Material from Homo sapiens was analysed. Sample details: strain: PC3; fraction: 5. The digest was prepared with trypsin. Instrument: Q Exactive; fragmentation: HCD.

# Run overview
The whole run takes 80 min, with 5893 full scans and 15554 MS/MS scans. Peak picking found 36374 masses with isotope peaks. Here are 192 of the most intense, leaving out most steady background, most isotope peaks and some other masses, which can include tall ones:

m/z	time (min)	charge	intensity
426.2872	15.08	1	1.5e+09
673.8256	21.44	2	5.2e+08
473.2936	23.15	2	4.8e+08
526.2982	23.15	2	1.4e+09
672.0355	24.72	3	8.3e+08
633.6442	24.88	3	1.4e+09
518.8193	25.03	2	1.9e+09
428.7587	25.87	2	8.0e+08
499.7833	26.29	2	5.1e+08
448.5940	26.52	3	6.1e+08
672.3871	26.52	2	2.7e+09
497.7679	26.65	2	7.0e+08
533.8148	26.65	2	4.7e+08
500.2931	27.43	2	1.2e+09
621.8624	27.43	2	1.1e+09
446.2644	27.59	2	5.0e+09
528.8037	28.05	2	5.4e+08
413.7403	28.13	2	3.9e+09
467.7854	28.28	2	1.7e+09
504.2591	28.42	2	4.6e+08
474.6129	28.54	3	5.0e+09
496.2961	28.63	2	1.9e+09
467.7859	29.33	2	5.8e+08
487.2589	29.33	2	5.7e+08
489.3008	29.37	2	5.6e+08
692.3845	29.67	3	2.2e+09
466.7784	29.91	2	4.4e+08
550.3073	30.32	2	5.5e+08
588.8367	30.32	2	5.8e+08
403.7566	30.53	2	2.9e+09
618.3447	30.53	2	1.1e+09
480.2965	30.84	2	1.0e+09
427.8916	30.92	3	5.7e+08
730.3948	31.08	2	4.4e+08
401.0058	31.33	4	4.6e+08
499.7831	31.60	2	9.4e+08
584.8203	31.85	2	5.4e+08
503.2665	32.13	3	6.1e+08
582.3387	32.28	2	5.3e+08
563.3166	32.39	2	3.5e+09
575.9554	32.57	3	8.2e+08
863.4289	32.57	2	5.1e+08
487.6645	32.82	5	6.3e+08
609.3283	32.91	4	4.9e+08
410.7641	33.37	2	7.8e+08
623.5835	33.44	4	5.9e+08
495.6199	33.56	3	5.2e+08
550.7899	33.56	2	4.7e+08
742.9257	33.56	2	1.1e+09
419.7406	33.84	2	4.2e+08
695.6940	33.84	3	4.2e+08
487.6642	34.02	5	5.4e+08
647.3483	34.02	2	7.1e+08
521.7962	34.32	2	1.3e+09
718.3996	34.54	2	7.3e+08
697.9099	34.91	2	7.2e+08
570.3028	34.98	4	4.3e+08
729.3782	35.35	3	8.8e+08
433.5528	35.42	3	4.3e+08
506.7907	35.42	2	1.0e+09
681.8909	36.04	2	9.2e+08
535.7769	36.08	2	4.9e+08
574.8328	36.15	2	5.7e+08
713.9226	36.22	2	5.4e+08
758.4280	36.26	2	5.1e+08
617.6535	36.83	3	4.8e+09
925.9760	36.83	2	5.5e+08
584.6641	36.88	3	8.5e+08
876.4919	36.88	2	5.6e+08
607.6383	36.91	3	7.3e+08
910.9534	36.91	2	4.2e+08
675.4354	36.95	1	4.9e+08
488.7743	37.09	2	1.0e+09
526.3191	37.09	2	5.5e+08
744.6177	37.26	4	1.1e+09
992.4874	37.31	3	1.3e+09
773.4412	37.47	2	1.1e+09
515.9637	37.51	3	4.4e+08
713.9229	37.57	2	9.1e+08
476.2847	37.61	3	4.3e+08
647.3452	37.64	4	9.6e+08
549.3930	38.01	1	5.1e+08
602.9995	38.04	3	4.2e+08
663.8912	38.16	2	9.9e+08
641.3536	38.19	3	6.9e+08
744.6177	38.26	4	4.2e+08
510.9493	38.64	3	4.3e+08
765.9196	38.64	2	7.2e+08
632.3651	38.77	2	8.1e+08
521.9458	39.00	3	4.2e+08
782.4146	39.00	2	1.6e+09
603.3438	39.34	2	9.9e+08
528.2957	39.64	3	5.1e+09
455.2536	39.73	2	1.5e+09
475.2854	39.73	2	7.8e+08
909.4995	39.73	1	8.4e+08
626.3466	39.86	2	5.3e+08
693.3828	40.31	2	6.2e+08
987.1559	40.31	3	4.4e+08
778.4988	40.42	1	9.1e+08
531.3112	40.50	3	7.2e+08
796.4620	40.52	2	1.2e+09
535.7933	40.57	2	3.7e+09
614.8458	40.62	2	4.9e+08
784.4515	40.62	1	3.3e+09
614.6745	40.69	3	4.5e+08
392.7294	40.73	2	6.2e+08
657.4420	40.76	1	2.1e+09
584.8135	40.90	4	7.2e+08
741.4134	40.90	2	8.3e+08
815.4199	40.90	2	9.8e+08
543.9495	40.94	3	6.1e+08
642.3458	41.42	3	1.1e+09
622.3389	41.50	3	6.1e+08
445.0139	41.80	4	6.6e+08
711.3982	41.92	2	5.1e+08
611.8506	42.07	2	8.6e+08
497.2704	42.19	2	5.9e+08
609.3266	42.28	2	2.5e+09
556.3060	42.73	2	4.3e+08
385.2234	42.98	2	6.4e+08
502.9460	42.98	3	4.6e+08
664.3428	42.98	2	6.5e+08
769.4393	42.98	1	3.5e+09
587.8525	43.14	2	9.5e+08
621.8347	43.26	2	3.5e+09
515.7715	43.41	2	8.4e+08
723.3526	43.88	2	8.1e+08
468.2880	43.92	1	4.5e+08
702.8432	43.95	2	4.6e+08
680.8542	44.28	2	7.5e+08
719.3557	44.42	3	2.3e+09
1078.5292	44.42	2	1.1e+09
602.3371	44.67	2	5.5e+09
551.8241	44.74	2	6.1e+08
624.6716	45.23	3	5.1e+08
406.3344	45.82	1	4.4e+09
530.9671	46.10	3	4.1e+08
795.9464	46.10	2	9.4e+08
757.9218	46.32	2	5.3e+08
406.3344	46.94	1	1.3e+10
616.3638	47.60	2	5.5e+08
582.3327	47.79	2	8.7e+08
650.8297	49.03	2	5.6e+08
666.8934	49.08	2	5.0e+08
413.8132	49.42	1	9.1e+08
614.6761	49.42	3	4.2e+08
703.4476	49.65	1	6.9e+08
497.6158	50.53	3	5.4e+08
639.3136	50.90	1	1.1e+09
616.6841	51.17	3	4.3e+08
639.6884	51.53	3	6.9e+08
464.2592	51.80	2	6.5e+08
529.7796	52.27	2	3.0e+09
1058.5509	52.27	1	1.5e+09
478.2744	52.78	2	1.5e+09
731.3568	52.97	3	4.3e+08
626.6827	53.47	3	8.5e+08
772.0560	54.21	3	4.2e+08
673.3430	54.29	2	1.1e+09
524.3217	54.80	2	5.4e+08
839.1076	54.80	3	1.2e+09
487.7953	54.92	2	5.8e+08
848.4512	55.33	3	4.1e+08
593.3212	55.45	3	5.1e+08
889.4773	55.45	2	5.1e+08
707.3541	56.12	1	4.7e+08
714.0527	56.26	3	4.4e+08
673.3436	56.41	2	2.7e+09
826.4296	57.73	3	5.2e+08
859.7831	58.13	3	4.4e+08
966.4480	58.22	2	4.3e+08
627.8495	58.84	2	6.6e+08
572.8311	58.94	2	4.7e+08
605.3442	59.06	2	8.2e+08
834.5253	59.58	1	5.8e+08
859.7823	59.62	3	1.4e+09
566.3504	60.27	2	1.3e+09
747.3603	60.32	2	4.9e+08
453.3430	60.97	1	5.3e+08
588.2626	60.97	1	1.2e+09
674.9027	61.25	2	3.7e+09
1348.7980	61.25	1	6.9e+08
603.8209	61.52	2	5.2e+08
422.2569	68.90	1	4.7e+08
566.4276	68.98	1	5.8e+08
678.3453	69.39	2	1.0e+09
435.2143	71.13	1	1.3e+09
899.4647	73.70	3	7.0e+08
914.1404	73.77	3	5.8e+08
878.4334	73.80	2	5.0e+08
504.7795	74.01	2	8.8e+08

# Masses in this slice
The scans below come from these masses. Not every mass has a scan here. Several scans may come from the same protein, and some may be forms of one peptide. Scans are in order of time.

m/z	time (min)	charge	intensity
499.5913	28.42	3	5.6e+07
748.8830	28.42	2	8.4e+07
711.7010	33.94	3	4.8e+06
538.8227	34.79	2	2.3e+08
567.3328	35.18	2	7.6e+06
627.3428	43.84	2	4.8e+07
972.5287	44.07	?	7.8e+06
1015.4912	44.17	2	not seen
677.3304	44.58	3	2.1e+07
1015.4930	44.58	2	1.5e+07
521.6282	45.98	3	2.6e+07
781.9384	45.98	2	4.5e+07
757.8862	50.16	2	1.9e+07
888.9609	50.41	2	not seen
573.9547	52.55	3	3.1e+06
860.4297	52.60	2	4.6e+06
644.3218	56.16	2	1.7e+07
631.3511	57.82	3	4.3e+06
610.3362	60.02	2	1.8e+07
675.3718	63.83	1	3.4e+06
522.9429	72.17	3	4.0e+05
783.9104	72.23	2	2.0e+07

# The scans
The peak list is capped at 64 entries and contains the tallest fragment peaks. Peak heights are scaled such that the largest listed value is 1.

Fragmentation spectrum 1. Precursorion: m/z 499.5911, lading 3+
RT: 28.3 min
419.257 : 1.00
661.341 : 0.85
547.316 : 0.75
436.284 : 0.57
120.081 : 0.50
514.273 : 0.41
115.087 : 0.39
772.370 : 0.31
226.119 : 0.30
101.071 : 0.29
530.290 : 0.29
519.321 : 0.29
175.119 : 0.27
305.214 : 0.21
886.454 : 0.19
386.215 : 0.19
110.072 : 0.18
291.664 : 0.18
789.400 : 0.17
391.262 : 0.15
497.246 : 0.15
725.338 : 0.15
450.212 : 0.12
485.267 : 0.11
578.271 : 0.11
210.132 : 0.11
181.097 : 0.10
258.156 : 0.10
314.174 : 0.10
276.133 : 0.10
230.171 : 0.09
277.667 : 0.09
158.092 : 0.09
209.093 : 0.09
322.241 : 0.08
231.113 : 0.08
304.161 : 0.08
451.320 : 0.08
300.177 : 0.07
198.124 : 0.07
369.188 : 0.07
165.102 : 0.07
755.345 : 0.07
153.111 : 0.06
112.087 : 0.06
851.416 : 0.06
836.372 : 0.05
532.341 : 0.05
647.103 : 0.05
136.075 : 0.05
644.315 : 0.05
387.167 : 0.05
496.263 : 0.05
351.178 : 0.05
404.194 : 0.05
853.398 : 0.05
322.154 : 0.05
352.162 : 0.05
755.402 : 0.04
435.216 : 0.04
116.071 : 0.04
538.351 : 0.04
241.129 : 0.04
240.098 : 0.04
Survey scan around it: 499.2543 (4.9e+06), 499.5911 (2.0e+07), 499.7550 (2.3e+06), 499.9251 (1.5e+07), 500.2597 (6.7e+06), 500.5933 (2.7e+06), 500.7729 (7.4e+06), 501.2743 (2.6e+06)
Match: (tmtpro)-NQPQFQQM(ox)R (0.99)
From: UV excision repair protein RAD23 homolog B (RAD23B, P54727)
Peak assignments: 101.071 (imm Q); 112.087 (imm R-NH3); 120.081 (imm F); 158.092 (y1-NH3+); 175.119 (y1+); 258.156 (y2-CH4SO+); 305.214 (cleaved tag); 322.154 (y2+); 386.215 (y3-CH4SO+); 391.262 (a1+); 404.194 (internal QFQ); 419.257 (b1+); 450.212 (y3+); 514.273 (y4-CH4SO+); 519.321 (a2+); 530.290 (b2-NH3+); 547.316 (b2+); 578.271 (y4+); 661.341 (y5-CH4SO+); 725.338 (y5+); 755.402 (b4-NH3+); 789.400 (y6-CH4SO+); 836.372 (y6-NH3+); 853.398 (y6+); 886.454 (y7-CH4SO+)

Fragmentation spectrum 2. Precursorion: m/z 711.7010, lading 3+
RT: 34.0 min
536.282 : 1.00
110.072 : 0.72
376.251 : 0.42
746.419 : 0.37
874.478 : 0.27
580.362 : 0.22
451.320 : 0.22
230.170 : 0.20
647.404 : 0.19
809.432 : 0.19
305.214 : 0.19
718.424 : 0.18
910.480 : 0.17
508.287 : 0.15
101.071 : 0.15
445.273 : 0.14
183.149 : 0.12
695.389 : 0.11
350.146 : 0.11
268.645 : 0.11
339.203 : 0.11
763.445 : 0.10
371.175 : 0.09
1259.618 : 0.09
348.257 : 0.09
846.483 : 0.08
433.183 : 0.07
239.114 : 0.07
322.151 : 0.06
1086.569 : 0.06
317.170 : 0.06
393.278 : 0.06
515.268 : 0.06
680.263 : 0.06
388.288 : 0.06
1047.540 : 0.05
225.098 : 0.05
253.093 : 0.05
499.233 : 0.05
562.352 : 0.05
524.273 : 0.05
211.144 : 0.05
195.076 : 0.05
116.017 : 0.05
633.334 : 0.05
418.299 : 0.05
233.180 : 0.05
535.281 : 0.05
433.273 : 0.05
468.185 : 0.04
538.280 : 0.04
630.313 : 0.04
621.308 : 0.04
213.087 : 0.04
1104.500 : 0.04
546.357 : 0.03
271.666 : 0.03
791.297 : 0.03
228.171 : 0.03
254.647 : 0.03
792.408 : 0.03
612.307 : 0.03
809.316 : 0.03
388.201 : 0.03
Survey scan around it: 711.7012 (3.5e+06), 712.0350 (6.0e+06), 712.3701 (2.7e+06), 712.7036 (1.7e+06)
Match: (tmtpro)-AC(cam)PLQPDHTNDEK(tmtpro) (0.99)
From: PCNA-associated factor (PCLAF, Q15004)
Peak assignments: 101.071 (imm Q); 110.072 (imm H); 183.149 (internal PL-CO); 211.144 (internal PL); 213.087 (internal PD); 225.098 (internal DH-CO); 239.114 (internal HT); 253.093 (internal DH); 305.214 (cleaved tag); 339.203 (internal PLQ); 348.257 (a1+); 350.146 (internal PDH); 371.175 (internal C(cam)PL); 376.251 (b1+); 451.320 (y1+); 468.185 (internal DHTN); 499.233 (internal C(cam)PLQ); 508.287 (a2+); 515.268 (y6-H2O++); 524.273 (y6++); 536.282 (b2+); 562.352 (y2-H2O+); 580.362 (y2+); 612.307 (b8++); 621.308 (y8-H2O++); 630.313 (y8++); 633.334 (b3+); 680.263 (internal PDHTND); 695.389 (y3+); 718.424 (a4+); 746.419 (b4+); 792.408 (y4-NH3+); 809.432 (y4+); 846.483 (a5+); 874.478 (b5+); 910.480 (y5+); 1047.540 (y6+); 1259.618 (y8+)

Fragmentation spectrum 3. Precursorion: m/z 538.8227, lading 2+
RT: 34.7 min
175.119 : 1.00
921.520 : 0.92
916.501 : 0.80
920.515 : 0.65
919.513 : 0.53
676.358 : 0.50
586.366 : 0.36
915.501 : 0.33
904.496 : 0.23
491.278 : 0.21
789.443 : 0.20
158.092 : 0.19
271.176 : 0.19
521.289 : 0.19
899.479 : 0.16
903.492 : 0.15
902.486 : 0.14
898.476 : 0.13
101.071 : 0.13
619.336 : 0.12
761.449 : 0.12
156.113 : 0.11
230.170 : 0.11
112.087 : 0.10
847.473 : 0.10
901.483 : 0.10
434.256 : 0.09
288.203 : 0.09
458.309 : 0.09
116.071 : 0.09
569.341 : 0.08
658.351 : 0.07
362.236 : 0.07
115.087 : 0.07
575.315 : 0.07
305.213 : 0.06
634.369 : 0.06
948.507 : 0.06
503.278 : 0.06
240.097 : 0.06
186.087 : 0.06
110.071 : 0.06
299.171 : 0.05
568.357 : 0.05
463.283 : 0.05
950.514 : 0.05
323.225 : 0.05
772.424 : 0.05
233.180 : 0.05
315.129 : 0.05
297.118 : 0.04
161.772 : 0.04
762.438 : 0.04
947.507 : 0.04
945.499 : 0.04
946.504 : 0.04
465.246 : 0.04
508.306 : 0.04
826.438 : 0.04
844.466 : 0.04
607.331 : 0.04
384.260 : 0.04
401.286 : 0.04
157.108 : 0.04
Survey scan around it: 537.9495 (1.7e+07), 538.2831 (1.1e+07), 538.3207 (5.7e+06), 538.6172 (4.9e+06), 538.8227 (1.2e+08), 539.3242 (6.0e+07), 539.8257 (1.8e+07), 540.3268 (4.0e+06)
Match: (tmtpro)-GEQGLLR (0.99)
From: Isoform 4 of Tumor protein D52 (TPD52, P55327-4) (or a close relative)
Peak assignments: 101.071 (imm Q); 112.087 (imm R-NH3); 157.108 (y1-H2O+); 158.092 (y1-NH3+); 175.119 (y1+); 271.176 (y2-NH3+); 288.203 (y2+); 297.118 (internal EQG-H2O); 299.171 (internal QGL); 305.213 (cleaved tag); 315.129 (internal EQG); 362.236 (b1+); 384.260 (y3-NH3+); 401.286 (y3+); 458.309 (y4+); 463.283 (a2+); 491.278 (b2+); 569.341 (y5-NH3+); 586.366 (y5+); 619.336 (b3+); 658.351 (b4-H2O+); 676.358 (b4+); 761.449 (a5+); 789.443 (b5+)

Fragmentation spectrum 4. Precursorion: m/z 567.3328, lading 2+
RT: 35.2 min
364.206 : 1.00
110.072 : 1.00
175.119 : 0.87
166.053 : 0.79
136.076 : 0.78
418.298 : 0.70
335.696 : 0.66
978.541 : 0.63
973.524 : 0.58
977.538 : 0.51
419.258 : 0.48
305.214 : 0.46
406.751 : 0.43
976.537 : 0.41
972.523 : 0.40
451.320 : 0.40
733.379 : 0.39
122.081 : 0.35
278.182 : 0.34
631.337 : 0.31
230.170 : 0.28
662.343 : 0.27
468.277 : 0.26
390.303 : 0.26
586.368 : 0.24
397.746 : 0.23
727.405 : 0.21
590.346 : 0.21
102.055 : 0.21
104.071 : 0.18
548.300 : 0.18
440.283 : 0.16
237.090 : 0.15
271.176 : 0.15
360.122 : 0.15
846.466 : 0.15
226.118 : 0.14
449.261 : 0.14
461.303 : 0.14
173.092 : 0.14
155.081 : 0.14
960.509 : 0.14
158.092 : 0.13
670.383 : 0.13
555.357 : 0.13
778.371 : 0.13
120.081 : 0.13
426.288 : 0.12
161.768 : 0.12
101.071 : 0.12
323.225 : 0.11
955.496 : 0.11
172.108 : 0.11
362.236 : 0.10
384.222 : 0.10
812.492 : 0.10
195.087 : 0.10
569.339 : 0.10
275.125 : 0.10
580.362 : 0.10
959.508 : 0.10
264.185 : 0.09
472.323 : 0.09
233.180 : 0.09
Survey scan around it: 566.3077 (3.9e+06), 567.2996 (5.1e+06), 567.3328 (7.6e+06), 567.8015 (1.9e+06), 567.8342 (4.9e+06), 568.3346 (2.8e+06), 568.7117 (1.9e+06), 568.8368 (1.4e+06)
Match: (tmtpro)-NENALLR (0.90)
From: Upstream stimulatory factor 2 (USF2, Q15853)
Peak assignments: 102.055 (imm E); 158.092 (y1-NH3+); 175.119 (y1+); 271.176 (y2-NH3+); 305.214 (cleaved tag); 419.258 (b1+); 472.323 (y4+); 548.300 (b2+); 569.339 (y5-NH3+); 586.368 (y5+); 662.343 (b3+); 733.379 (b4+); 846.466 (b5+)

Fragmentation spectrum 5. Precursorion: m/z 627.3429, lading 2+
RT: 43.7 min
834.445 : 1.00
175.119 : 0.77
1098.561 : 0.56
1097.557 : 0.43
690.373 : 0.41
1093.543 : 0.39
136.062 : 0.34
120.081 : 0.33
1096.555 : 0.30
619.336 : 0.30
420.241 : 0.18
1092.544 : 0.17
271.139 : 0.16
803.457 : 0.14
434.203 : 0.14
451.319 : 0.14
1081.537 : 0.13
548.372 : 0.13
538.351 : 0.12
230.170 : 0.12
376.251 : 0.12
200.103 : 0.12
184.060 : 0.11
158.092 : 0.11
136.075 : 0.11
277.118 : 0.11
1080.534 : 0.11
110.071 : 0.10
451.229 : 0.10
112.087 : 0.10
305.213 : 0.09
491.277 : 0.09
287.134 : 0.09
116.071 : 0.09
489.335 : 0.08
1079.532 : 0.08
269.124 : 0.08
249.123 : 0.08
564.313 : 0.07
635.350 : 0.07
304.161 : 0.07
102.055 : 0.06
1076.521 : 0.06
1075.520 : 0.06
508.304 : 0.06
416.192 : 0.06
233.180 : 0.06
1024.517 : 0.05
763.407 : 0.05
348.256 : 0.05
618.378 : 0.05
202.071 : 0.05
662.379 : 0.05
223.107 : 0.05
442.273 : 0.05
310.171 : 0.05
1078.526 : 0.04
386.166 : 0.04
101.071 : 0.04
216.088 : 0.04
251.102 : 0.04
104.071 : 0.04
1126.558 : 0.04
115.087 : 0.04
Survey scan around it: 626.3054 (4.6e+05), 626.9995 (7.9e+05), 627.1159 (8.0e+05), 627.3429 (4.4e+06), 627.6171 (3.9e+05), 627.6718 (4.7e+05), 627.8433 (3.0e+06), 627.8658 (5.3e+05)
Match: (tmtpro)-DAQAIFER (0.99)
From: E3 ubiquitin-protein ligase RNF113A (RNF113A, O15541)
Peak assignments: 101.071 (imm Q); 102.055 (imm E); 112.087 (imm R-NH3); 120.081 (imm F); 158.092 (y1-NH3+); 175.119 (y1+); 200.103 (internal AQ); 249.123 (internal FE-CO); 271.139 (internal AQA); 277.118 (internal FE); 287.134 (y2-NH3+); 304.161 (y2+); 305.213 (cleaved tag); 420.241 (b1+); 434.203 (y3-NH3+); 451.229 (y3+); 491.277 (b2+); 564.313 (y4+); 619.336 (b3+); 635.350 (y5+); 662.379 (a4+); 690.373 (b4+); 763.407 (y6+); 803.457 (b5+); 834.445 (y7+)

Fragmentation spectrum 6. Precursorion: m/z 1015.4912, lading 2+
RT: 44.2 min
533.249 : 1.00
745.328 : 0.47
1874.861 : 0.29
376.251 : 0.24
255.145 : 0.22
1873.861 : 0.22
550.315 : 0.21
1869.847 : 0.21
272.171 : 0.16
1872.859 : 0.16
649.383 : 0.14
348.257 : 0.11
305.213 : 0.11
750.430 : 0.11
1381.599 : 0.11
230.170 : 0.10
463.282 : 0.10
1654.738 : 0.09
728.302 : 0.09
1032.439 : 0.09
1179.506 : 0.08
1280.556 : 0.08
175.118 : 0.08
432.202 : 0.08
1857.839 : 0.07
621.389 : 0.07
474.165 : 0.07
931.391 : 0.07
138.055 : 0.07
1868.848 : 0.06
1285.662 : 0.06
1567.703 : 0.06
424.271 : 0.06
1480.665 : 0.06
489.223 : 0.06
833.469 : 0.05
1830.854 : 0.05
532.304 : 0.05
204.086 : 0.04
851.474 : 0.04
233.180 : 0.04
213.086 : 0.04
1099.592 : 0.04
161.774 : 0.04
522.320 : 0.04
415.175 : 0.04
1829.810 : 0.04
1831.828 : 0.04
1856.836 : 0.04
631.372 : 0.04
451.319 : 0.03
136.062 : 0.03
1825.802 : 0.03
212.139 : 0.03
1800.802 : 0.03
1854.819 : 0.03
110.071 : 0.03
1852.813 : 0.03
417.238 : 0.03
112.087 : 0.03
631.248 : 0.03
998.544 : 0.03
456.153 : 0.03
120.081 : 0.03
Match: (tmtpro)-ASSVTTFTGEPN(deam)TC(cam)PR (0.99)
From: Cysteine-rich protein 2 (CRIP2, P52943)
Peak assignments: 112.087 (imm R-NH3); 120.081 (imm F); 175.118 (y1+); 213.086 (internal PN(deam)); 255.145 (y2-NH3+); 272.171 (y2+); 305.213 (cleaved tag); 348.257 (a1+); 376.251 (b1+); 415.175 (y3-NH3+); 432.202 (y3+); 463.282 (b2+); 474.165 (internal PN(deam)TC(cam)); 522.320 (a3+); 532.304 (b3-H2O+); 533.249 (y4+); 550.315 (b3+); 621.389 (a4+); 631.248 (y5-NH3+); 631.372 (b4-H2O+); 649.383 (b4+); 728.302 (y6-NH3+); 745.328 (y6+); 750.430 (b5+); 833.469 (b6-H2O+); 851.474 (b6+); 931.391 (y8+); 998.544 (b7+); 1032.439 (y9+); 1099.592 (b8+); 1179.506 (y10+); 1280.556 (y11+); 1285.662 (b10+); 1381.599 (y12+); 1480.665 (y13+); 1567.703 (y14+); 1654.738 (y15+)

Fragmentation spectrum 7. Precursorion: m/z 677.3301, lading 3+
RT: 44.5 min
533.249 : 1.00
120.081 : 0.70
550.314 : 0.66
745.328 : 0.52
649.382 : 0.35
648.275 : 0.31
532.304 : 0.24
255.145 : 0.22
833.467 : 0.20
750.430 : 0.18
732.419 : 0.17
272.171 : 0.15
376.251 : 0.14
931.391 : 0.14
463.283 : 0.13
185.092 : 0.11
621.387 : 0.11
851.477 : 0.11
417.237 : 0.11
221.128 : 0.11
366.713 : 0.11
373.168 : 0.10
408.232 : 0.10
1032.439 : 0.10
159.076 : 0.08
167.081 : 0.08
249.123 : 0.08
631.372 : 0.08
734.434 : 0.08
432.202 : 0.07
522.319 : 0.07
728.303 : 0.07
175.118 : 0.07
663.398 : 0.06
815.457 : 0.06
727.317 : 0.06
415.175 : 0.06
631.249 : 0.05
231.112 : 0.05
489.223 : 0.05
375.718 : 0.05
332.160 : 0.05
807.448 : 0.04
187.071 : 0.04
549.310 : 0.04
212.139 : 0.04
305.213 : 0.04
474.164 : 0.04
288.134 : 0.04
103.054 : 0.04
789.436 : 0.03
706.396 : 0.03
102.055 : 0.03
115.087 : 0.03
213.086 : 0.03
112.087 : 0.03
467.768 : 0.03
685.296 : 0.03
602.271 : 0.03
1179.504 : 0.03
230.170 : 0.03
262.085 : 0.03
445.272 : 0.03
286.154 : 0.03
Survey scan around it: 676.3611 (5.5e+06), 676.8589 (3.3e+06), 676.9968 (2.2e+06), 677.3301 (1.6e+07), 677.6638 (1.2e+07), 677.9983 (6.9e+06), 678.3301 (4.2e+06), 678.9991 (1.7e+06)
The same neutral mass as scan 6, at another charge and at about the same time. Shared peaks include scan 6's y1+, y2+, y3+, y4+, y6+, y8+, y9+ and y10+.
Match: (tmtpro)-ASSVTTFTGEPN(deam)TC(cam)PR (0.99)
From: Cysteine-rich protein 2 (CRIP2, P52943)
Peak assignments: 102.055 (imm E); 112.087 (imm R-NH3); 120.081 (imm F); 159.076 (internal TG); 175.118 (y1+); 185.092 (internal PN(deam)-CO); 187.071 (internal GE); 213.086 (internal PN(deam)); 221.128 (internal TF-CO); 231.112 (internal TF-H2O); 249.123 (internal TF); 255.145 (y2-NH3+); 262.085 (internal TC(cam)); 272.171 (y2+); 305.213 (cleaved tag); 373.168 (y6++); 376.251 (b1+); 415.175 (y3-NH3+); 432.202 (y3+); 445.272 (b2-H2O+); 463.283 (b2+); 474.164 (internal PN(deam)TC(cam)); 522.319 (a3+); 532.304 (b3-H2O+); 533.249 (y4+); 550.314 (b3+); 621.387 (a4+); 631.249 (y5-NH3+); 631.372 (b4-H2O+); 648.275 (y5+); 649.382 (b4+); 727.317 (y6-H2O+); 728.303 (y6-NH3+); 732.419 (b5-H2O+); 745.328 (y6+); 750.430 (b5+); 833.467 (b6-H2O+); 851.477 (b6+); 931.391 (y8+); 1032.439 (y9+); 1179.504 (y10+)

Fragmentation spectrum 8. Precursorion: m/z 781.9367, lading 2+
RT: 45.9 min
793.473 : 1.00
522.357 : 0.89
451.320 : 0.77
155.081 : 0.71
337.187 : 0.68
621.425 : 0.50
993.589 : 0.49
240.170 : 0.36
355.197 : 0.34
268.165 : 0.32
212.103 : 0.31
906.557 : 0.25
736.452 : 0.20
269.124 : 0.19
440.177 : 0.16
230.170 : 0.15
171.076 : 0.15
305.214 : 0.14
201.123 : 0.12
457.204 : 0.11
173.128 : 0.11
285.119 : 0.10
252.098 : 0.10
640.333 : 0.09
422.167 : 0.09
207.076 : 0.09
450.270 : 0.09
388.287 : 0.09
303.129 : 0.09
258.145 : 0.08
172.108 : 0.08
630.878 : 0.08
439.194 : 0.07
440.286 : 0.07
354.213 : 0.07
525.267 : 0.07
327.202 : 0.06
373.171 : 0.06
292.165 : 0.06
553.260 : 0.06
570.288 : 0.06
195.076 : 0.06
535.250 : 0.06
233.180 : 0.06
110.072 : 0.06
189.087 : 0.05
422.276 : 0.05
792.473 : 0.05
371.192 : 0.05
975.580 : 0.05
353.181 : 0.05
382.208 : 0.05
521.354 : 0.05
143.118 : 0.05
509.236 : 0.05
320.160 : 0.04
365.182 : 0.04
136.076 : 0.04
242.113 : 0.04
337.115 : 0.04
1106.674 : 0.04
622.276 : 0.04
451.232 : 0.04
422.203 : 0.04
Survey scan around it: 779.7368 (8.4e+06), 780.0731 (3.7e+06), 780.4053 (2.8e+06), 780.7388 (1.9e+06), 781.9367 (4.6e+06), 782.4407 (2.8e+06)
Match: STNPGISIGDVAK(tmtpro) (0.99)
From: High mobility group protein B3 (HMGB3, O15347)
Peak assignments: 155.081 (internal PG); 171.076 (b2-H2O+); 173.128 (internal IS-CO); 189.087 (b2+); 201.123 (internal IS); 212.103 (internal NP); 258.145 (internal GIS); 268.165 (internal PGI); 269.124 (internal NPG); 285.119 (b3-H2O+); 303.129 (b3+); 305.214 (cleaved tag); 355.197 (internal PGIS); 373.171 (internal SIGD); 382.208 (internal NPGI); 439.194 (b5-H2O+); 440.177 (b5-NH3+); 451.320 (y1+); 457.204 (b5+); 522.357 (y2+); 553.260 (b6-NH3+); 570.288 (b6+); 621.425 (y3+); 630.878 (y10++); 736.452 (y4+); 793.473 (y5+); 906.557 (y6+); 975.580 (y7-H2O+); 993.589 (y7+); 1106.674 (y8+)

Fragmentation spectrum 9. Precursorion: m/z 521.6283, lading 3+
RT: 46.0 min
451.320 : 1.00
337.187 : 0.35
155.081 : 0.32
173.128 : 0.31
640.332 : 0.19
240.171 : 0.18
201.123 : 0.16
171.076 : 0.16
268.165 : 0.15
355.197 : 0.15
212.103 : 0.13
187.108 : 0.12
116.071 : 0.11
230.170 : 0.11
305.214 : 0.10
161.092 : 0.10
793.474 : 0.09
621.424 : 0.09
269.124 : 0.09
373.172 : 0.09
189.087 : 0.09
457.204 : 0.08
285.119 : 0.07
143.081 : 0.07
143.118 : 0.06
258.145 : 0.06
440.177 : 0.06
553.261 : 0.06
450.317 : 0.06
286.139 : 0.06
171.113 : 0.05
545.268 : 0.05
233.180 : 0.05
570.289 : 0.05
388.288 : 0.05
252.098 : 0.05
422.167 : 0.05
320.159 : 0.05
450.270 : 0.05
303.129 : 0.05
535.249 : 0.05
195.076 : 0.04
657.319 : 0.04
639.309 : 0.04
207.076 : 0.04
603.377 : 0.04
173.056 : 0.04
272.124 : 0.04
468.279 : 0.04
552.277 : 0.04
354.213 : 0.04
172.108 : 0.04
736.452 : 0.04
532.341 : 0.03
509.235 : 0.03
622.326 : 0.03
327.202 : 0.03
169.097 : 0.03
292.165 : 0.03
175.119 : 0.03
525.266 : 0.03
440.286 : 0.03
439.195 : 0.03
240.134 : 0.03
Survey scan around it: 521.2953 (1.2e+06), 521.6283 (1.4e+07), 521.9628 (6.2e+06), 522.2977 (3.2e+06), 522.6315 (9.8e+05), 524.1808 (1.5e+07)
Same neutral mass as scan 8, at another charge and at about the same time. The peaks in common include that scan's b2+, b3+, b5+, b6+, y1+, y3+, y4+ and y5+.
Match: STNPGISIGDVAK(tmtpro) (0.99)
From: High mobility group protein B3 (HMGB3, O15347)
Peak assignments: 161.092 (a2+); 171.076 (b2-H2O+); 189.087 (b2+); 240.134 (internal GIS-H2O); 258.145 (internal GIS); 268.165 (internal PGI); 269.124 (internal NPG); 272.124 (internal GDV); 285.119 (b3-H2O+); 286.139 (internal IGD); 303.129 (b3+); 305.214 (cleaved tag); 355.197 (internal PGIS); 373.172 (internal SIGD); 439.195 (b5-H2O+); 440.177 (b5-NH3+); 451.320 (y1+); 457.204 (b5+); 468.279 (internal PGISI); 552.277 (b6-H2O+); 553.261 (b6-NH3+); 570.289 (b6+); 621.424 (y3+); 639.309 (b7-H2O+); 657.319 (b7+); 736.452 (y4+); 793.474 (y5+)

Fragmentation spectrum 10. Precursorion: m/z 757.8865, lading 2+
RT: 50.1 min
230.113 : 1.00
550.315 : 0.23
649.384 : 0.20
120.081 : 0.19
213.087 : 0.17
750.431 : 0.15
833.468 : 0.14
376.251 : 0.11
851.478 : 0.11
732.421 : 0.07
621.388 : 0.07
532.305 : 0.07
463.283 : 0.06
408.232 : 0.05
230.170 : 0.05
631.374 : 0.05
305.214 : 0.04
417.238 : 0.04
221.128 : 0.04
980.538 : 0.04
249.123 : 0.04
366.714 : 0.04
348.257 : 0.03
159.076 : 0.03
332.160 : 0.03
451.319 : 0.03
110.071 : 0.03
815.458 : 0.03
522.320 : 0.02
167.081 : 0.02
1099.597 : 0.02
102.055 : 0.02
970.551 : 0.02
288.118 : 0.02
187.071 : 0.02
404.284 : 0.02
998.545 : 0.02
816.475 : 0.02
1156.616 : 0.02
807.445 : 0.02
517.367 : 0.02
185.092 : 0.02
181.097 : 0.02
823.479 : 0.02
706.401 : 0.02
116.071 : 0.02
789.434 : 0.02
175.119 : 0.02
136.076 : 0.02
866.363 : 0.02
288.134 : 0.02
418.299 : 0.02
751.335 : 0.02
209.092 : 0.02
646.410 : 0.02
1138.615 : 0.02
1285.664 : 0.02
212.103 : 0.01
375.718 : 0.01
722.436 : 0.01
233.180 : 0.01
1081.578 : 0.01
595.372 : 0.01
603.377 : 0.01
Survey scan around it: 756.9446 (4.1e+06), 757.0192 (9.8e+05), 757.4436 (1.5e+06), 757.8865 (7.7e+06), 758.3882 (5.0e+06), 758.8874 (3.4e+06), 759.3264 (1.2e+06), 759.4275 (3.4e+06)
Compared with scan 6, this peptide measures about 515.21 Da lighter. Recurring here: that scan's b2+, b3+, b4+, b5+, b6+, b7+, b8+ and b10+. Shifted by that mass: that scan's y6+ to 230.113 (y2+ here).
Match: (tmtpro)-ASSVTTFTGEPN (0.99)
From: Cysteine-rich protein 2 (CRIP2, P52943)
Peak assignments: 102.055 (imm E); 120.081 (imm F); 159.076 (internal TG); 187.071 (internal GE); 212.103 (y2-H2O+); 213.087 (y2-NH3+); 221.128 (internal TF-CO); 230.113 (y2+); 249.123 (internal TF); 288.118 (internal TGE); 305.214 (cleaved tag); 348.257 (a1+); 376.251 (b1+); 463.283 (b2+); 522.320 (a3+); 532.305 (b3-H2O+); 550.315 (b3+); 621.388 (a4+); 631.374 (b4-H2O+); 649.384 (b4+); 722.436 (a5+); 732.421 (b5-H2O+); 750.431 (b5+); 823.479 (a6+); 833.468 (b6-H2O+); 851.478 (b6+); 970.551 (a7+); 980.538 (b7-H2O+); 998.545 (b7+); 1081.578 (b8-H2O+); 1099.597 (b8+); 1138.615 (b9-H2O+); 1156.616 (b9+); 1285.664 (b10+)

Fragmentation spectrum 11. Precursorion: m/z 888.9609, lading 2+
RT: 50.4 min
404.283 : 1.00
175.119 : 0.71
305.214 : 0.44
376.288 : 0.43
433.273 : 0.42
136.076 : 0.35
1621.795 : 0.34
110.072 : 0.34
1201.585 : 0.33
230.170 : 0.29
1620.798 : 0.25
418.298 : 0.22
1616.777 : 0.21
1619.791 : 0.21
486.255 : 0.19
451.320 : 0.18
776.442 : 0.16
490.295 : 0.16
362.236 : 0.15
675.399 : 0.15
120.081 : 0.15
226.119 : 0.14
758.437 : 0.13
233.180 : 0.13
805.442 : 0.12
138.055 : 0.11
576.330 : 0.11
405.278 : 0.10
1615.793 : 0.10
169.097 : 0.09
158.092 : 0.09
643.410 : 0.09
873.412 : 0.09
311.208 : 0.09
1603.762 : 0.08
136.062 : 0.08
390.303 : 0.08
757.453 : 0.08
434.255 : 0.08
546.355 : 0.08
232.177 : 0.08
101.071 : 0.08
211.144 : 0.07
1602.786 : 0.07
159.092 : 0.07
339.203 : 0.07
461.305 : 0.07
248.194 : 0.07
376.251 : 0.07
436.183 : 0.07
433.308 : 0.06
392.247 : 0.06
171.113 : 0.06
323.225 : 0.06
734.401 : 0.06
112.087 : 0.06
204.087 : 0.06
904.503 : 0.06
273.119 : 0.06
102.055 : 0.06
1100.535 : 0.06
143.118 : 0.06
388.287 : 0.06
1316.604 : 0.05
Match: (tmtpro)-GVN(deam)TGAVGSYIYDR (0.99)
From: Cysteine-rich protein 2 (CRIP2, P52943)
Peak assignments: 112.087 (imm R-NH3); 136.076 (imm Y); 158.092 (y1-NH3+); 175.119 (y1+); 273.119 (y2-NH3+); 305.214 (cleaved tag); 362.236 (b1+); 433.308 (a2+); 436.183 (y3-NH3+); 461.305 (b2+); 576.330 (b3+); 734.401 (b5+); 805.442 (b6+); 873.412 (y7+); 904.503 (b7+); 1100.535 (y10+); 1201.585 (y11+); 1316.604 (y12+); 1602.786 (b13+)

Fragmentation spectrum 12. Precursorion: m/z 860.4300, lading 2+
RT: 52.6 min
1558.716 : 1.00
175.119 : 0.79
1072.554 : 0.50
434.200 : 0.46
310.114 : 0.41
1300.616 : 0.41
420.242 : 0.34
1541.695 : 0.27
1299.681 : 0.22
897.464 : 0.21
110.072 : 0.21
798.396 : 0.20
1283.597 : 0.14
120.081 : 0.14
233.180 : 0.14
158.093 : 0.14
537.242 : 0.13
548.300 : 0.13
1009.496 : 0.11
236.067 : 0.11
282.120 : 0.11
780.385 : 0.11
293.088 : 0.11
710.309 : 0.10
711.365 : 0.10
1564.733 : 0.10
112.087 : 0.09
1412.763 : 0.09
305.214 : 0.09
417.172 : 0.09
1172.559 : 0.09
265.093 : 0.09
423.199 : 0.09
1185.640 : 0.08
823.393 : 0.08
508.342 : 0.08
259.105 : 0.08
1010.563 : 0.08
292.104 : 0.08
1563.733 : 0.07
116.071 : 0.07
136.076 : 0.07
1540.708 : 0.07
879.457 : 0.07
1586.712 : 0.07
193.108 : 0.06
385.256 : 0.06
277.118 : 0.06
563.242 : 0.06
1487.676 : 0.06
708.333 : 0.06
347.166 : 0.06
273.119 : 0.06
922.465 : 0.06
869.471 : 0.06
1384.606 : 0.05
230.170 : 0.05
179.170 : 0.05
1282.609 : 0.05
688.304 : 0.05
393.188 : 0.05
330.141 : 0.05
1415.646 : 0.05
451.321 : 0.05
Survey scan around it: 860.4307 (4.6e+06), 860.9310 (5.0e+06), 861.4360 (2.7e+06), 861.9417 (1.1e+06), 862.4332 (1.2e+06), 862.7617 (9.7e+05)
Match: (tmtpro)-DQYSVIFESGDR (0.99)
From: Eukaryotic translation initiation factor 3 subunit B (EIF3B, P55884)
Peak assignments: 112.087 (imm R-NH3); 120.081 (imm F); 136.076 (imm Y); 158.093 (y1-NH3+); 175.119 (y1+); 259.105 (internal FE-H2O); 273.119 (y2-NH3+); 277.118 (internal FE); 305.214 (cleaved tag); 330.141 (y3-NH3+); 347.166 (y3+); 417.172 (y4-NH3+); 420.242 (b1+); 434.200 (y4+); 548.300 (b2+); 563.242 (y5+); 710.309 (y6+); 711.365 (b3+); 780.385 (b4-H2O+); 798.396 (b4+); 823.393 (y7+); 869.471 (a5+); 879.457 (b5-H2O+); 897.464 (b5+); 922.465 (y8+); 1009.496 (y9+); 1172.559 (y10+); 1282.609 (y11-H2O+); 1283.597 (y11-NH3+); 1300.616 (y11+)

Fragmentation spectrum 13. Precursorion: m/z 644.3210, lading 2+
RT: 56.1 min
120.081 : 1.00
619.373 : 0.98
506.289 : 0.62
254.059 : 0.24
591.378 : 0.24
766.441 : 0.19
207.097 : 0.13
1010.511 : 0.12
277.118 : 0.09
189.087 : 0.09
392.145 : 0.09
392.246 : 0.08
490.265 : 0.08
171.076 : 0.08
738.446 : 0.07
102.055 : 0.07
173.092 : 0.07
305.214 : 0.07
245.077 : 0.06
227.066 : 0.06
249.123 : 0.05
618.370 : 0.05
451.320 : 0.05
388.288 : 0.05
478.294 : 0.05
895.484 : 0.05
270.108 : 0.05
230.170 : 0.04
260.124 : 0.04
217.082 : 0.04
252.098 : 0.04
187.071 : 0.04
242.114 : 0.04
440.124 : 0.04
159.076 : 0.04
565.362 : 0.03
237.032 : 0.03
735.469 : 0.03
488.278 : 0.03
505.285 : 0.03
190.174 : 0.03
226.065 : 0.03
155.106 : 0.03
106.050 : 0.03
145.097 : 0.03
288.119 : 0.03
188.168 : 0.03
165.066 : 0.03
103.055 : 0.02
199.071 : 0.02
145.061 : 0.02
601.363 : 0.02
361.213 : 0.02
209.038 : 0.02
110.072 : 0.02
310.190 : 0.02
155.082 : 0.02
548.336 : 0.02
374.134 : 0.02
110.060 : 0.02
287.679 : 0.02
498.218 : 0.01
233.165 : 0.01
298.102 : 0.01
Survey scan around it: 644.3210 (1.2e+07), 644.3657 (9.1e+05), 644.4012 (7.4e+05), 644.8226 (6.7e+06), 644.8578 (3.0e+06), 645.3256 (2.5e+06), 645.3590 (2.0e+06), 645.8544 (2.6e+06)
Match: (tmtpro)-SNLFEDATS (0.99)
From: UV excision repair protein RAD23 homolog B (RAD23B, P54727)
Peak assignments: 102.055 (imm E); 106.050 (y1+); 120.081 (imm F); 145.097 (internal AT-CO); 155.082 (internal AT-H2O); 159.076 (internal DA-CO); 173.092 (internal AT); 187.071 (internal DA); 189.087 (y2-H2O+); 207.097 (y2+); 217.082 (internal ED-CO); 227.066 (internal ED-H2O); 245.077 (internal ED); 249.123 (internal FE-CO); 260.124 (y3-H2O+); 270.108 (internal DAT-H2O); 277.118 (internal FE); 288.119 (internal DAT); 305.214 (cleaved tag); 374.134 (internal FED-H2O); 392.145 (internal FED); 392.246 (b1+); 478.294 (a2+); 488.278 (b2-H2O+); 506.289 (b2+); 591.378 (a3+); 601.363 (b3-H2O+); 619.373 (b3+); 738.446 (a4+); 766.441 (b4+); 895.484 (b5+); 1010.511 (b6+)

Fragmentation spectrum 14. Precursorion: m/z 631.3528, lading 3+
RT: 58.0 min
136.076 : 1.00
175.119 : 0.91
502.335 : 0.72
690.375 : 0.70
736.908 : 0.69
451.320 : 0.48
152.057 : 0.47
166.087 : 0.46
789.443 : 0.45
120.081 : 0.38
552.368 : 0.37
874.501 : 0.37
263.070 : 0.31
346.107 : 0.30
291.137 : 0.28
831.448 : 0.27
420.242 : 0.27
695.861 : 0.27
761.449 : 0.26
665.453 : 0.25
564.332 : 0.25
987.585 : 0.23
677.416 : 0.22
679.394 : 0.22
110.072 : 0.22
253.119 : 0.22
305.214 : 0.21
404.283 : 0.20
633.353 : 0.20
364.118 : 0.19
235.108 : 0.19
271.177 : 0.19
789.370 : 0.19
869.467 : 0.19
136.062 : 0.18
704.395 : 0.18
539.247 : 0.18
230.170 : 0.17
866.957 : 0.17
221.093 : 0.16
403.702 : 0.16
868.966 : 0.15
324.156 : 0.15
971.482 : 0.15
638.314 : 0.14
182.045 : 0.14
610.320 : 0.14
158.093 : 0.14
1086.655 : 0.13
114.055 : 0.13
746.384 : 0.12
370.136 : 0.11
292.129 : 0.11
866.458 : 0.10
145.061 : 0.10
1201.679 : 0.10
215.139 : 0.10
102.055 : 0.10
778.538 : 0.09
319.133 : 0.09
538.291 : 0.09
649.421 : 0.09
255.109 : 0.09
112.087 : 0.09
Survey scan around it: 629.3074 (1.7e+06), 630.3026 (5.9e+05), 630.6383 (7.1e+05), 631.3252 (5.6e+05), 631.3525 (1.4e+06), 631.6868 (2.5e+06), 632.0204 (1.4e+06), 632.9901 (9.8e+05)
Match: (tmtpro)-N(deam)DRDVLGISDTLIR (0.99)
From: Cystathionine gamma-lyase (CTH, P32929)
Peak assignments: 112.087 (imm R-NH3); 158.093 (y1-NH3+); 175.119 (y1+); 271.177 (y2-NH3+); 305.214 (cleaved tag); 403.702 (b4++); 420.242 (b1+); 502.335 (y4+); 538.291 (b7++); 679.394 (y12++); 695.861 (b10++); 704.395 (y6+); 736.908 (y13++); 746.384 (b11++); 789.370 (b4-NH3+); 874.501 (y8+); 987.585 (y9+); 1086.655 (y10+); 1201.679 (y11+)

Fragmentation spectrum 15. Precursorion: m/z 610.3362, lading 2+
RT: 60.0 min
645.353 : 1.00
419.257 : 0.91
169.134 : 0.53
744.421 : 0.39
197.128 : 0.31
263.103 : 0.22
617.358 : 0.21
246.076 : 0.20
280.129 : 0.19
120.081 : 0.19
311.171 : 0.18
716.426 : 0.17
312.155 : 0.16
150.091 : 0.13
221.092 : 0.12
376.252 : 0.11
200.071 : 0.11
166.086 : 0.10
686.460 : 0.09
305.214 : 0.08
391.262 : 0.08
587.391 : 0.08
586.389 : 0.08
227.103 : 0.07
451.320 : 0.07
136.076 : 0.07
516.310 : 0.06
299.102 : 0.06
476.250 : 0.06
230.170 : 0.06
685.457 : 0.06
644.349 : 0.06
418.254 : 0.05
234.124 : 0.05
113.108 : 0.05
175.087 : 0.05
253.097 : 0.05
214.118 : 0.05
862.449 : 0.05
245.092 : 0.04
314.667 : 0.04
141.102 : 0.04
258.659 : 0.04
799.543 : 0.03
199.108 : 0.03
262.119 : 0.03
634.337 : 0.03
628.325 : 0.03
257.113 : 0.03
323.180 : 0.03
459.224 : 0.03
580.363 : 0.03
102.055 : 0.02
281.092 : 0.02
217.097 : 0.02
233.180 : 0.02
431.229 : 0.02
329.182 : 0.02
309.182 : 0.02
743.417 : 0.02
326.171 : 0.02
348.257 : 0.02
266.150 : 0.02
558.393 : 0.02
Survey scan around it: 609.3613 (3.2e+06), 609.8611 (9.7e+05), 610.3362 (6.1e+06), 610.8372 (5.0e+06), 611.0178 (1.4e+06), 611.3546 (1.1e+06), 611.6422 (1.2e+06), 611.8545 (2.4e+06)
Match: (tmtpro)-NPEVPVNF (0.99)
From: High mobility group protein B3 (HMGB3, O15347)
Peak assignments: 102.055 (imm E); 120.081 (imm F); 166.086 (y1+); 169.134 (internal VP-CO); 197.128 (internal VP); 199.108 (internal PE-CO); 214.118 (internal VN); 227.103 (internal PE); 262.119 (y2-H2O+); 263.103 (y2-NH3+); 280.129 (y2+); 305.214 (cleaved tag); 311.171 (internal PVN); 326.171 (internal PEV); 391.262 (a1+); 419.257 (b1+); 459.224 (y4-NH3+); 476.250 (y4+); 516.310 (b2+); 617.358 (a3+); 628.325 (b3-NH3+); 645.353 (b3+); 716.426 (a4+); 744.421 (b4+)

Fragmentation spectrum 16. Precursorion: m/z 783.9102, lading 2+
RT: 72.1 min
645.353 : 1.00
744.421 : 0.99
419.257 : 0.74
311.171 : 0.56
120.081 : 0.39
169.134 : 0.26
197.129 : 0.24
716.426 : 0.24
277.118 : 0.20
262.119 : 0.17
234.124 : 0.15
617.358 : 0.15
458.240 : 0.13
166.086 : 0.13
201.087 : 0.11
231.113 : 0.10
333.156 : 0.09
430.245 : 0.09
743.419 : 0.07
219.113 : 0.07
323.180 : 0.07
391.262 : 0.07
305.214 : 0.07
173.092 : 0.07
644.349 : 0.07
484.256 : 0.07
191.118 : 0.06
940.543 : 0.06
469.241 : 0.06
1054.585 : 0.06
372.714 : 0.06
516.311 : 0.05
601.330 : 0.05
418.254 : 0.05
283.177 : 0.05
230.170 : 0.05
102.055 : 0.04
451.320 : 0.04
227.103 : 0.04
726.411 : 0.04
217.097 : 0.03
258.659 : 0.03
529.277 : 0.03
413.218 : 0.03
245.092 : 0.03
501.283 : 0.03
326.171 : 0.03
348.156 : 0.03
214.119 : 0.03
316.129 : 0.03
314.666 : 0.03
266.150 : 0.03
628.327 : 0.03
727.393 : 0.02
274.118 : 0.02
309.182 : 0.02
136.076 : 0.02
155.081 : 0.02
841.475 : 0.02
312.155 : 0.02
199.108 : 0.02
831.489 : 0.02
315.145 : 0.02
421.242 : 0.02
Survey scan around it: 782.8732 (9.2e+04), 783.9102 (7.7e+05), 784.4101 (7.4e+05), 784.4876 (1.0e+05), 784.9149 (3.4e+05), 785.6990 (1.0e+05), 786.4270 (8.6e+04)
Compared with scan 15, the neutral mass is about 347.15 Da heavier. Shared peaks include that scan's b1+, b2+, b3+, b4+ and y1+.
Match: (tmtpro)-NPEVPVNFAEF (0.99)
From: High mobility group protein B3 (HMGB3, O15347)
Peak assignments: 102.055 (imm E); 120.081 (imm F); 166.086 (y1+); 169.134 (internal VP-CO); 173.092 (internal AE-CO); 191.118 (internal FA-CO); 197.129 (internal VP); 199.108 (internal PE-CO); 201.087 (internal AE); 214.119 (internal VN); 219.113 (internal FA); 227.103 (internal PE); 234.124 (internal NF-CO); 262.119 (internal NF); 277.118 (y2-H2O+); 305.214 (cleaved tag); 311.171 (internal PVN); 326.171 (internal PEV); 333.156 (internal NFA); 348.156 (y3-H2O+); 391.262 (a1+); 419.257 (b1+); 458.240 (internal PVNF); 516.311 (b2+); 529.277 (internal PVNFA); 617.358 (a3+); 628.327 (b3-NH3+); 645.353 (b3+); 716.426 (a4+); 726.411 (b4-H2O+); 727.393 (b4-NH3+); 744.421 (b4+); 841.475 (b5+); 940.543 (b6+); 1054.585 (b7+)

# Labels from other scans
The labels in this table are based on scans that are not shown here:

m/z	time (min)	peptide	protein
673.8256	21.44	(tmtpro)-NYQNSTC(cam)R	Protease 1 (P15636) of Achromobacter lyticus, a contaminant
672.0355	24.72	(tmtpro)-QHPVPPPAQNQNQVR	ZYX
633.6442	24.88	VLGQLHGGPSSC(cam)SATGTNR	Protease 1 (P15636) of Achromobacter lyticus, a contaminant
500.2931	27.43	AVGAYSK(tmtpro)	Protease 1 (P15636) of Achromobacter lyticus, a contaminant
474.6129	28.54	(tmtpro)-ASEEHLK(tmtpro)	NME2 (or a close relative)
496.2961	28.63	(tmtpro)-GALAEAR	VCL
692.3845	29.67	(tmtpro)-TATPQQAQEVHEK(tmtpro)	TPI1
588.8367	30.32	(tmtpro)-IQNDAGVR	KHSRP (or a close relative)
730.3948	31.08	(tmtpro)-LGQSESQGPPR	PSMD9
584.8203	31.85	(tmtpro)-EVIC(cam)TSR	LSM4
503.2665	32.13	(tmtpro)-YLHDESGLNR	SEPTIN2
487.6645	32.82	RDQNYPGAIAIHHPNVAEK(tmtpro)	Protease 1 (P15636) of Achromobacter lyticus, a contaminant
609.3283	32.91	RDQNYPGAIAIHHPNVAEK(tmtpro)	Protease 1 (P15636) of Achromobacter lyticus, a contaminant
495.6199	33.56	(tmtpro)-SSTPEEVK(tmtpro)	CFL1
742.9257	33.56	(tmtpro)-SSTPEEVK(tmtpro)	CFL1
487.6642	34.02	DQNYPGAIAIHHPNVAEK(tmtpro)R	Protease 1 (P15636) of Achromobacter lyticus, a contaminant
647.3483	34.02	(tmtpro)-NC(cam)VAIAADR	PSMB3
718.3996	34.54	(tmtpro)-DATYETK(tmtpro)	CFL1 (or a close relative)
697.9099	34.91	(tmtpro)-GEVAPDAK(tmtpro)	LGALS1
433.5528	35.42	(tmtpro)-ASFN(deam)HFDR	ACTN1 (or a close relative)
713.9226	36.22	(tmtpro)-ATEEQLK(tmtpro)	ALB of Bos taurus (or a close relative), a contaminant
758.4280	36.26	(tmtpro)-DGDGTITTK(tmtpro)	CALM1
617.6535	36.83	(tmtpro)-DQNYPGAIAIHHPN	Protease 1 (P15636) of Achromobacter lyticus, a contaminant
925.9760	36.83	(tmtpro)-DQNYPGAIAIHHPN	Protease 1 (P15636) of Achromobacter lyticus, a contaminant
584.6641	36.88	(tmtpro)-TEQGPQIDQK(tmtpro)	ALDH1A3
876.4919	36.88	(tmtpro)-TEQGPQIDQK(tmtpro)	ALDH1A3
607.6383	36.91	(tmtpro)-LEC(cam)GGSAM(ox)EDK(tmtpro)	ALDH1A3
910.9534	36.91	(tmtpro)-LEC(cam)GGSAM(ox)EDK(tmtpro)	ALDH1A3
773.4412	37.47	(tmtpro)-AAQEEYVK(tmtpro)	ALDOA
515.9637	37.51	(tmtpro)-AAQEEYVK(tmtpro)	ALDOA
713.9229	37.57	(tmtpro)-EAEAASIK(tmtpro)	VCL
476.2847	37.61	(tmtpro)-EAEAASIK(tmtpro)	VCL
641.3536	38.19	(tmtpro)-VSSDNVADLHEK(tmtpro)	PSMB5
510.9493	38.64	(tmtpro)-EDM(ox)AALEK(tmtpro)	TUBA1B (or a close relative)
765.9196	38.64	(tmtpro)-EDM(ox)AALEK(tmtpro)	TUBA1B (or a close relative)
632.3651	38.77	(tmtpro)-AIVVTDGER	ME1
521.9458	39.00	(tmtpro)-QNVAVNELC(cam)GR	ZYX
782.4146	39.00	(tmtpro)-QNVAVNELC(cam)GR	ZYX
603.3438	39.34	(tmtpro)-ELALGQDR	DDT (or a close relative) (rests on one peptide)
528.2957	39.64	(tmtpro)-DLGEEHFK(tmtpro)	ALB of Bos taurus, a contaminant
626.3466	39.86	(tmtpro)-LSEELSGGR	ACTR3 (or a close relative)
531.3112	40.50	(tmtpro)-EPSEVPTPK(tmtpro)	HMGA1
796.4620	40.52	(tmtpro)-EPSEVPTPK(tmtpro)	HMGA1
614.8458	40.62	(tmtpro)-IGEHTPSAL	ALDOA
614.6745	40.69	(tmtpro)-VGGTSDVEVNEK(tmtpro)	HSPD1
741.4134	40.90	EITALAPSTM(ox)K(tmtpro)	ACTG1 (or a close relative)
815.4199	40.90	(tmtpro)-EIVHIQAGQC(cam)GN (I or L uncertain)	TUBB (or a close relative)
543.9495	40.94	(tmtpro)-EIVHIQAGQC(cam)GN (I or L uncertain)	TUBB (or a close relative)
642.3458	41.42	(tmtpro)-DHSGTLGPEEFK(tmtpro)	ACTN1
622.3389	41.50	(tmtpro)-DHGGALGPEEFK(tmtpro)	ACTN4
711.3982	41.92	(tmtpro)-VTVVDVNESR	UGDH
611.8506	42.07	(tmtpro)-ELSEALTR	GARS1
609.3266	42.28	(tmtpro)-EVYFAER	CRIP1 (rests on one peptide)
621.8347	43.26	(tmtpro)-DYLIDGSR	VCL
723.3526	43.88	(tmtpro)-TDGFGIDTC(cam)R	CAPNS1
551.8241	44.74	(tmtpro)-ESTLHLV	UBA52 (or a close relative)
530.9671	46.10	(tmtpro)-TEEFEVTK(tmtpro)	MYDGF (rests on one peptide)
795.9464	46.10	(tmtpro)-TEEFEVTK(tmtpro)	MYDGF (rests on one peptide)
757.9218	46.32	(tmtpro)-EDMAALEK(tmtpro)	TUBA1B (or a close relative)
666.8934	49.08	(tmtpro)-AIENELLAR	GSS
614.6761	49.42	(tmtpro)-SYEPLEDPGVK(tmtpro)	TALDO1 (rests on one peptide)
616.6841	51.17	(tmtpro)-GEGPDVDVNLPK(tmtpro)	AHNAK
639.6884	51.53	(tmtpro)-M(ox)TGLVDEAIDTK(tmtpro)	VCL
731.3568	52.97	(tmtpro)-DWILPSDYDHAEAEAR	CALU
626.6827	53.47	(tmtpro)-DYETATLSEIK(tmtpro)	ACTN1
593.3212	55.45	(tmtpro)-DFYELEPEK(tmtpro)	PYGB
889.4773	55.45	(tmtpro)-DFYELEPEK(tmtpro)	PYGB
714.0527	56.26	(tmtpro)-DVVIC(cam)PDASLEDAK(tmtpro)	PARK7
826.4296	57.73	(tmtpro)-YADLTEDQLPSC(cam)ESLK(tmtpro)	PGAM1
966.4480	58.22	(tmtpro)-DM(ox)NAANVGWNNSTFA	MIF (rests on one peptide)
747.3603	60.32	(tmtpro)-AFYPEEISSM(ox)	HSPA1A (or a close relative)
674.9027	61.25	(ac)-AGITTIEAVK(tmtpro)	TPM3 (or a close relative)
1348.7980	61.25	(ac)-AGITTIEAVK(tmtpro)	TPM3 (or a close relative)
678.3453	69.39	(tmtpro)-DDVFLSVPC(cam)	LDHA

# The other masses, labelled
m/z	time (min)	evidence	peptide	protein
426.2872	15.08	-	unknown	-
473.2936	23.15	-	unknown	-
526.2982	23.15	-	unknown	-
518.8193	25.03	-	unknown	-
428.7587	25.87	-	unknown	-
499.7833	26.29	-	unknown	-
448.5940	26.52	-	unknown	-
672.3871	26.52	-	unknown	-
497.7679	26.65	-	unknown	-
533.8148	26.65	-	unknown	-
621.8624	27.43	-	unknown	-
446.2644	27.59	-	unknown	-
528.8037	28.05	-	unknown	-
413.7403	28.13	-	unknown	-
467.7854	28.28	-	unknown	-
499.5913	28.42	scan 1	(tmtpro)-NQPQFQQM(ox)R	RAD23B
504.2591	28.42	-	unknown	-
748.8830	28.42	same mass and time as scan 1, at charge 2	(tmtpro)-NQPQFQQM(ox)R	RAD23B
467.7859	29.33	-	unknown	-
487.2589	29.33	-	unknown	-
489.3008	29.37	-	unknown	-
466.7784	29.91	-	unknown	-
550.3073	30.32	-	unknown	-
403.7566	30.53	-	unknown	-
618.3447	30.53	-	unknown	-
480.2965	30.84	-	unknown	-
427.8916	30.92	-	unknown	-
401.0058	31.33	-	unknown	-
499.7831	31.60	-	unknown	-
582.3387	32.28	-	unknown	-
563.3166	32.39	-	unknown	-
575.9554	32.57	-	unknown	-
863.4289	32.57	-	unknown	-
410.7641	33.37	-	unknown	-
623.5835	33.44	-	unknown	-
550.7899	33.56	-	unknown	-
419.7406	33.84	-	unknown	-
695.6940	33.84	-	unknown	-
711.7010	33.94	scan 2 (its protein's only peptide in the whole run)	(tmtpro)-AC(cam)PLQPDHTNDEK(tmtpro)	PCLAF (rests on one peptide)
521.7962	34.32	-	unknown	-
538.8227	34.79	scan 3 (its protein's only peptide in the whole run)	(tmtpro)-GEQGLLR	TPD52 (or a close relative) (rests on one peptide)
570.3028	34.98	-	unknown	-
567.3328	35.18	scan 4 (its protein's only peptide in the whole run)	(tmtpro)-NENALLR	USF2 (rests on one peptide)
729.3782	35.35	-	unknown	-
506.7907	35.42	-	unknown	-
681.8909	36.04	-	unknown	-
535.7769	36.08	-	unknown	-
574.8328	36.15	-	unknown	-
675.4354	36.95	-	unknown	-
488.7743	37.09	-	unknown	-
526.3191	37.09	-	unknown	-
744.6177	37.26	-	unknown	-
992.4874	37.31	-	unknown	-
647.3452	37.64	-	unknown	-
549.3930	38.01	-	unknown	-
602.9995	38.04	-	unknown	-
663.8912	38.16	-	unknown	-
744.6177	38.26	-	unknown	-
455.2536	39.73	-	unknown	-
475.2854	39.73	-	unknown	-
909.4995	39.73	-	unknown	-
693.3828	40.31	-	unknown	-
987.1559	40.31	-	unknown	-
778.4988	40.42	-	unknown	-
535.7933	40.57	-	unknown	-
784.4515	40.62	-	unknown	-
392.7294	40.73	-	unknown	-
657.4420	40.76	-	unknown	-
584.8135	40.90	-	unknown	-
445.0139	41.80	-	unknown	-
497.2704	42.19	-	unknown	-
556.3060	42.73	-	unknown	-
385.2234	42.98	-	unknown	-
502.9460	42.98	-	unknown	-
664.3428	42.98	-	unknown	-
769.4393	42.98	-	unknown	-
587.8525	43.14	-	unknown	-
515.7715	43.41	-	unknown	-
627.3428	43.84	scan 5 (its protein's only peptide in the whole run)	(tmtpro)-DAQAIFER	RNF113A (rests on one peptide)
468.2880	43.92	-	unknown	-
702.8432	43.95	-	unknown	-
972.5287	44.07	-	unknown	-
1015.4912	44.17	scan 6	(tmtpro)-ASSVTTFTGEPN(deam)TC(cam)PR	CRIP2
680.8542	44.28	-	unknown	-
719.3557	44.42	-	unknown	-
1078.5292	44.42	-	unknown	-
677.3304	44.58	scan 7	(tmtpro)-ASSVTTFTGEPN(deam)TC(cam)PR	CRIP2
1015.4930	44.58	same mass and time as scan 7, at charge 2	(tmtpro)-ASSVTTFTGEPN(deam)TC(cam)PR	CRIP2
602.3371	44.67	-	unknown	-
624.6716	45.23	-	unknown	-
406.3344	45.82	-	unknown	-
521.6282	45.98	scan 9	STNPGISIGDVAK(tmtpro)	HMGB3
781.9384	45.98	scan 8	STNPGISIGDVAK(tmtpro)	HMGB3
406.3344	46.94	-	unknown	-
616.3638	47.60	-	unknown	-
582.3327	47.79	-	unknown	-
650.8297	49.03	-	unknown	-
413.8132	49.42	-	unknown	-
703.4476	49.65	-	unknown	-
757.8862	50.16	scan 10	(tmtpro)-ASSVTTFTGEPN	CRIP2
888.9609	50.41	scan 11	(tmtpro)-GVN(deam)TGAVGSYIYDR	CRIP2
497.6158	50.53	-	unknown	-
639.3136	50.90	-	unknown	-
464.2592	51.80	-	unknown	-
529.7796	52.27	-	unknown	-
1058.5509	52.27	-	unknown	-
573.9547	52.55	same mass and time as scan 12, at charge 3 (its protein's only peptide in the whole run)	(tmtpro)-DQYSVIFESGDR	EIF3B (rests on one peptide)
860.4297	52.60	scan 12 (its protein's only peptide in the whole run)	(tmtpro)-DQYSVIFESGDR	EIF3B (rests on one peptide)
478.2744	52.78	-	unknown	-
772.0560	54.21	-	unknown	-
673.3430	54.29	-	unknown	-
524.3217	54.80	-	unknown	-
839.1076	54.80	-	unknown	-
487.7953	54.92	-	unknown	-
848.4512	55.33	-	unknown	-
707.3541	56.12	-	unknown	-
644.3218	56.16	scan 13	(tmtpro)-SNLFEDATS	RAD23B
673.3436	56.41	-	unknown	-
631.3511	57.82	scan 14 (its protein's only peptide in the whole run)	(tmtpro)-N(deam)DRDVLGISDTLIR	CTH (rests on one peptide)
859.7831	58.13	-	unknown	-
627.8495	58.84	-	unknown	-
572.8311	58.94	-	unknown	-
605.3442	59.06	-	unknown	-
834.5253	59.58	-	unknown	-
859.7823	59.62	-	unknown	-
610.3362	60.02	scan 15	(tmtpro)-NPEVPVNF	HMGB3
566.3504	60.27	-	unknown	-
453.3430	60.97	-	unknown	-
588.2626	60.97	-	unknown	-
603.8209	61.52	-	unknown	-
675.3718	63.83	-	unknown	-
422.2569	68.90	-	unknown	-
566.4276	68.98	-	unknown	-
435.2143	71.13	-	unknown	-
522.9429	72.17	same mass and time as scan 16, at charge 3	(tmtpro)-NPEVPVNFAEF	HMGB3
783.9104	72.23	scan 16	(tmtpro)-NPEVPVNFAEF	HMGB3
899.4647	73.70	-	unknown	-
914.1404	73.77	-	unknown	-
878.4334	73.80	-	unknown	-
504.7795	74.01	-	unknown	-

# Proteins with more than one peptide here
- Scans 1 and 13: 2 peptides of UV excision repair protein RAD23 homolog B (RAD23B, P54727). These scans cover residues 174-182 and 281-289 of its 409 residues.
- Scans 6, 7, 10 and 11: 3 peptides of Cysteine-rich protein 2 (CRIP2, P52943). These scans cover residues 113-128 and 187-200 of its 208 residues.
- Scans 8, 9, 15 and 16: 3 peptides of High mobility group protein B3 (HMGB3, O15347). These scans cover residues 31-41 and 113-125 of its 200 residues.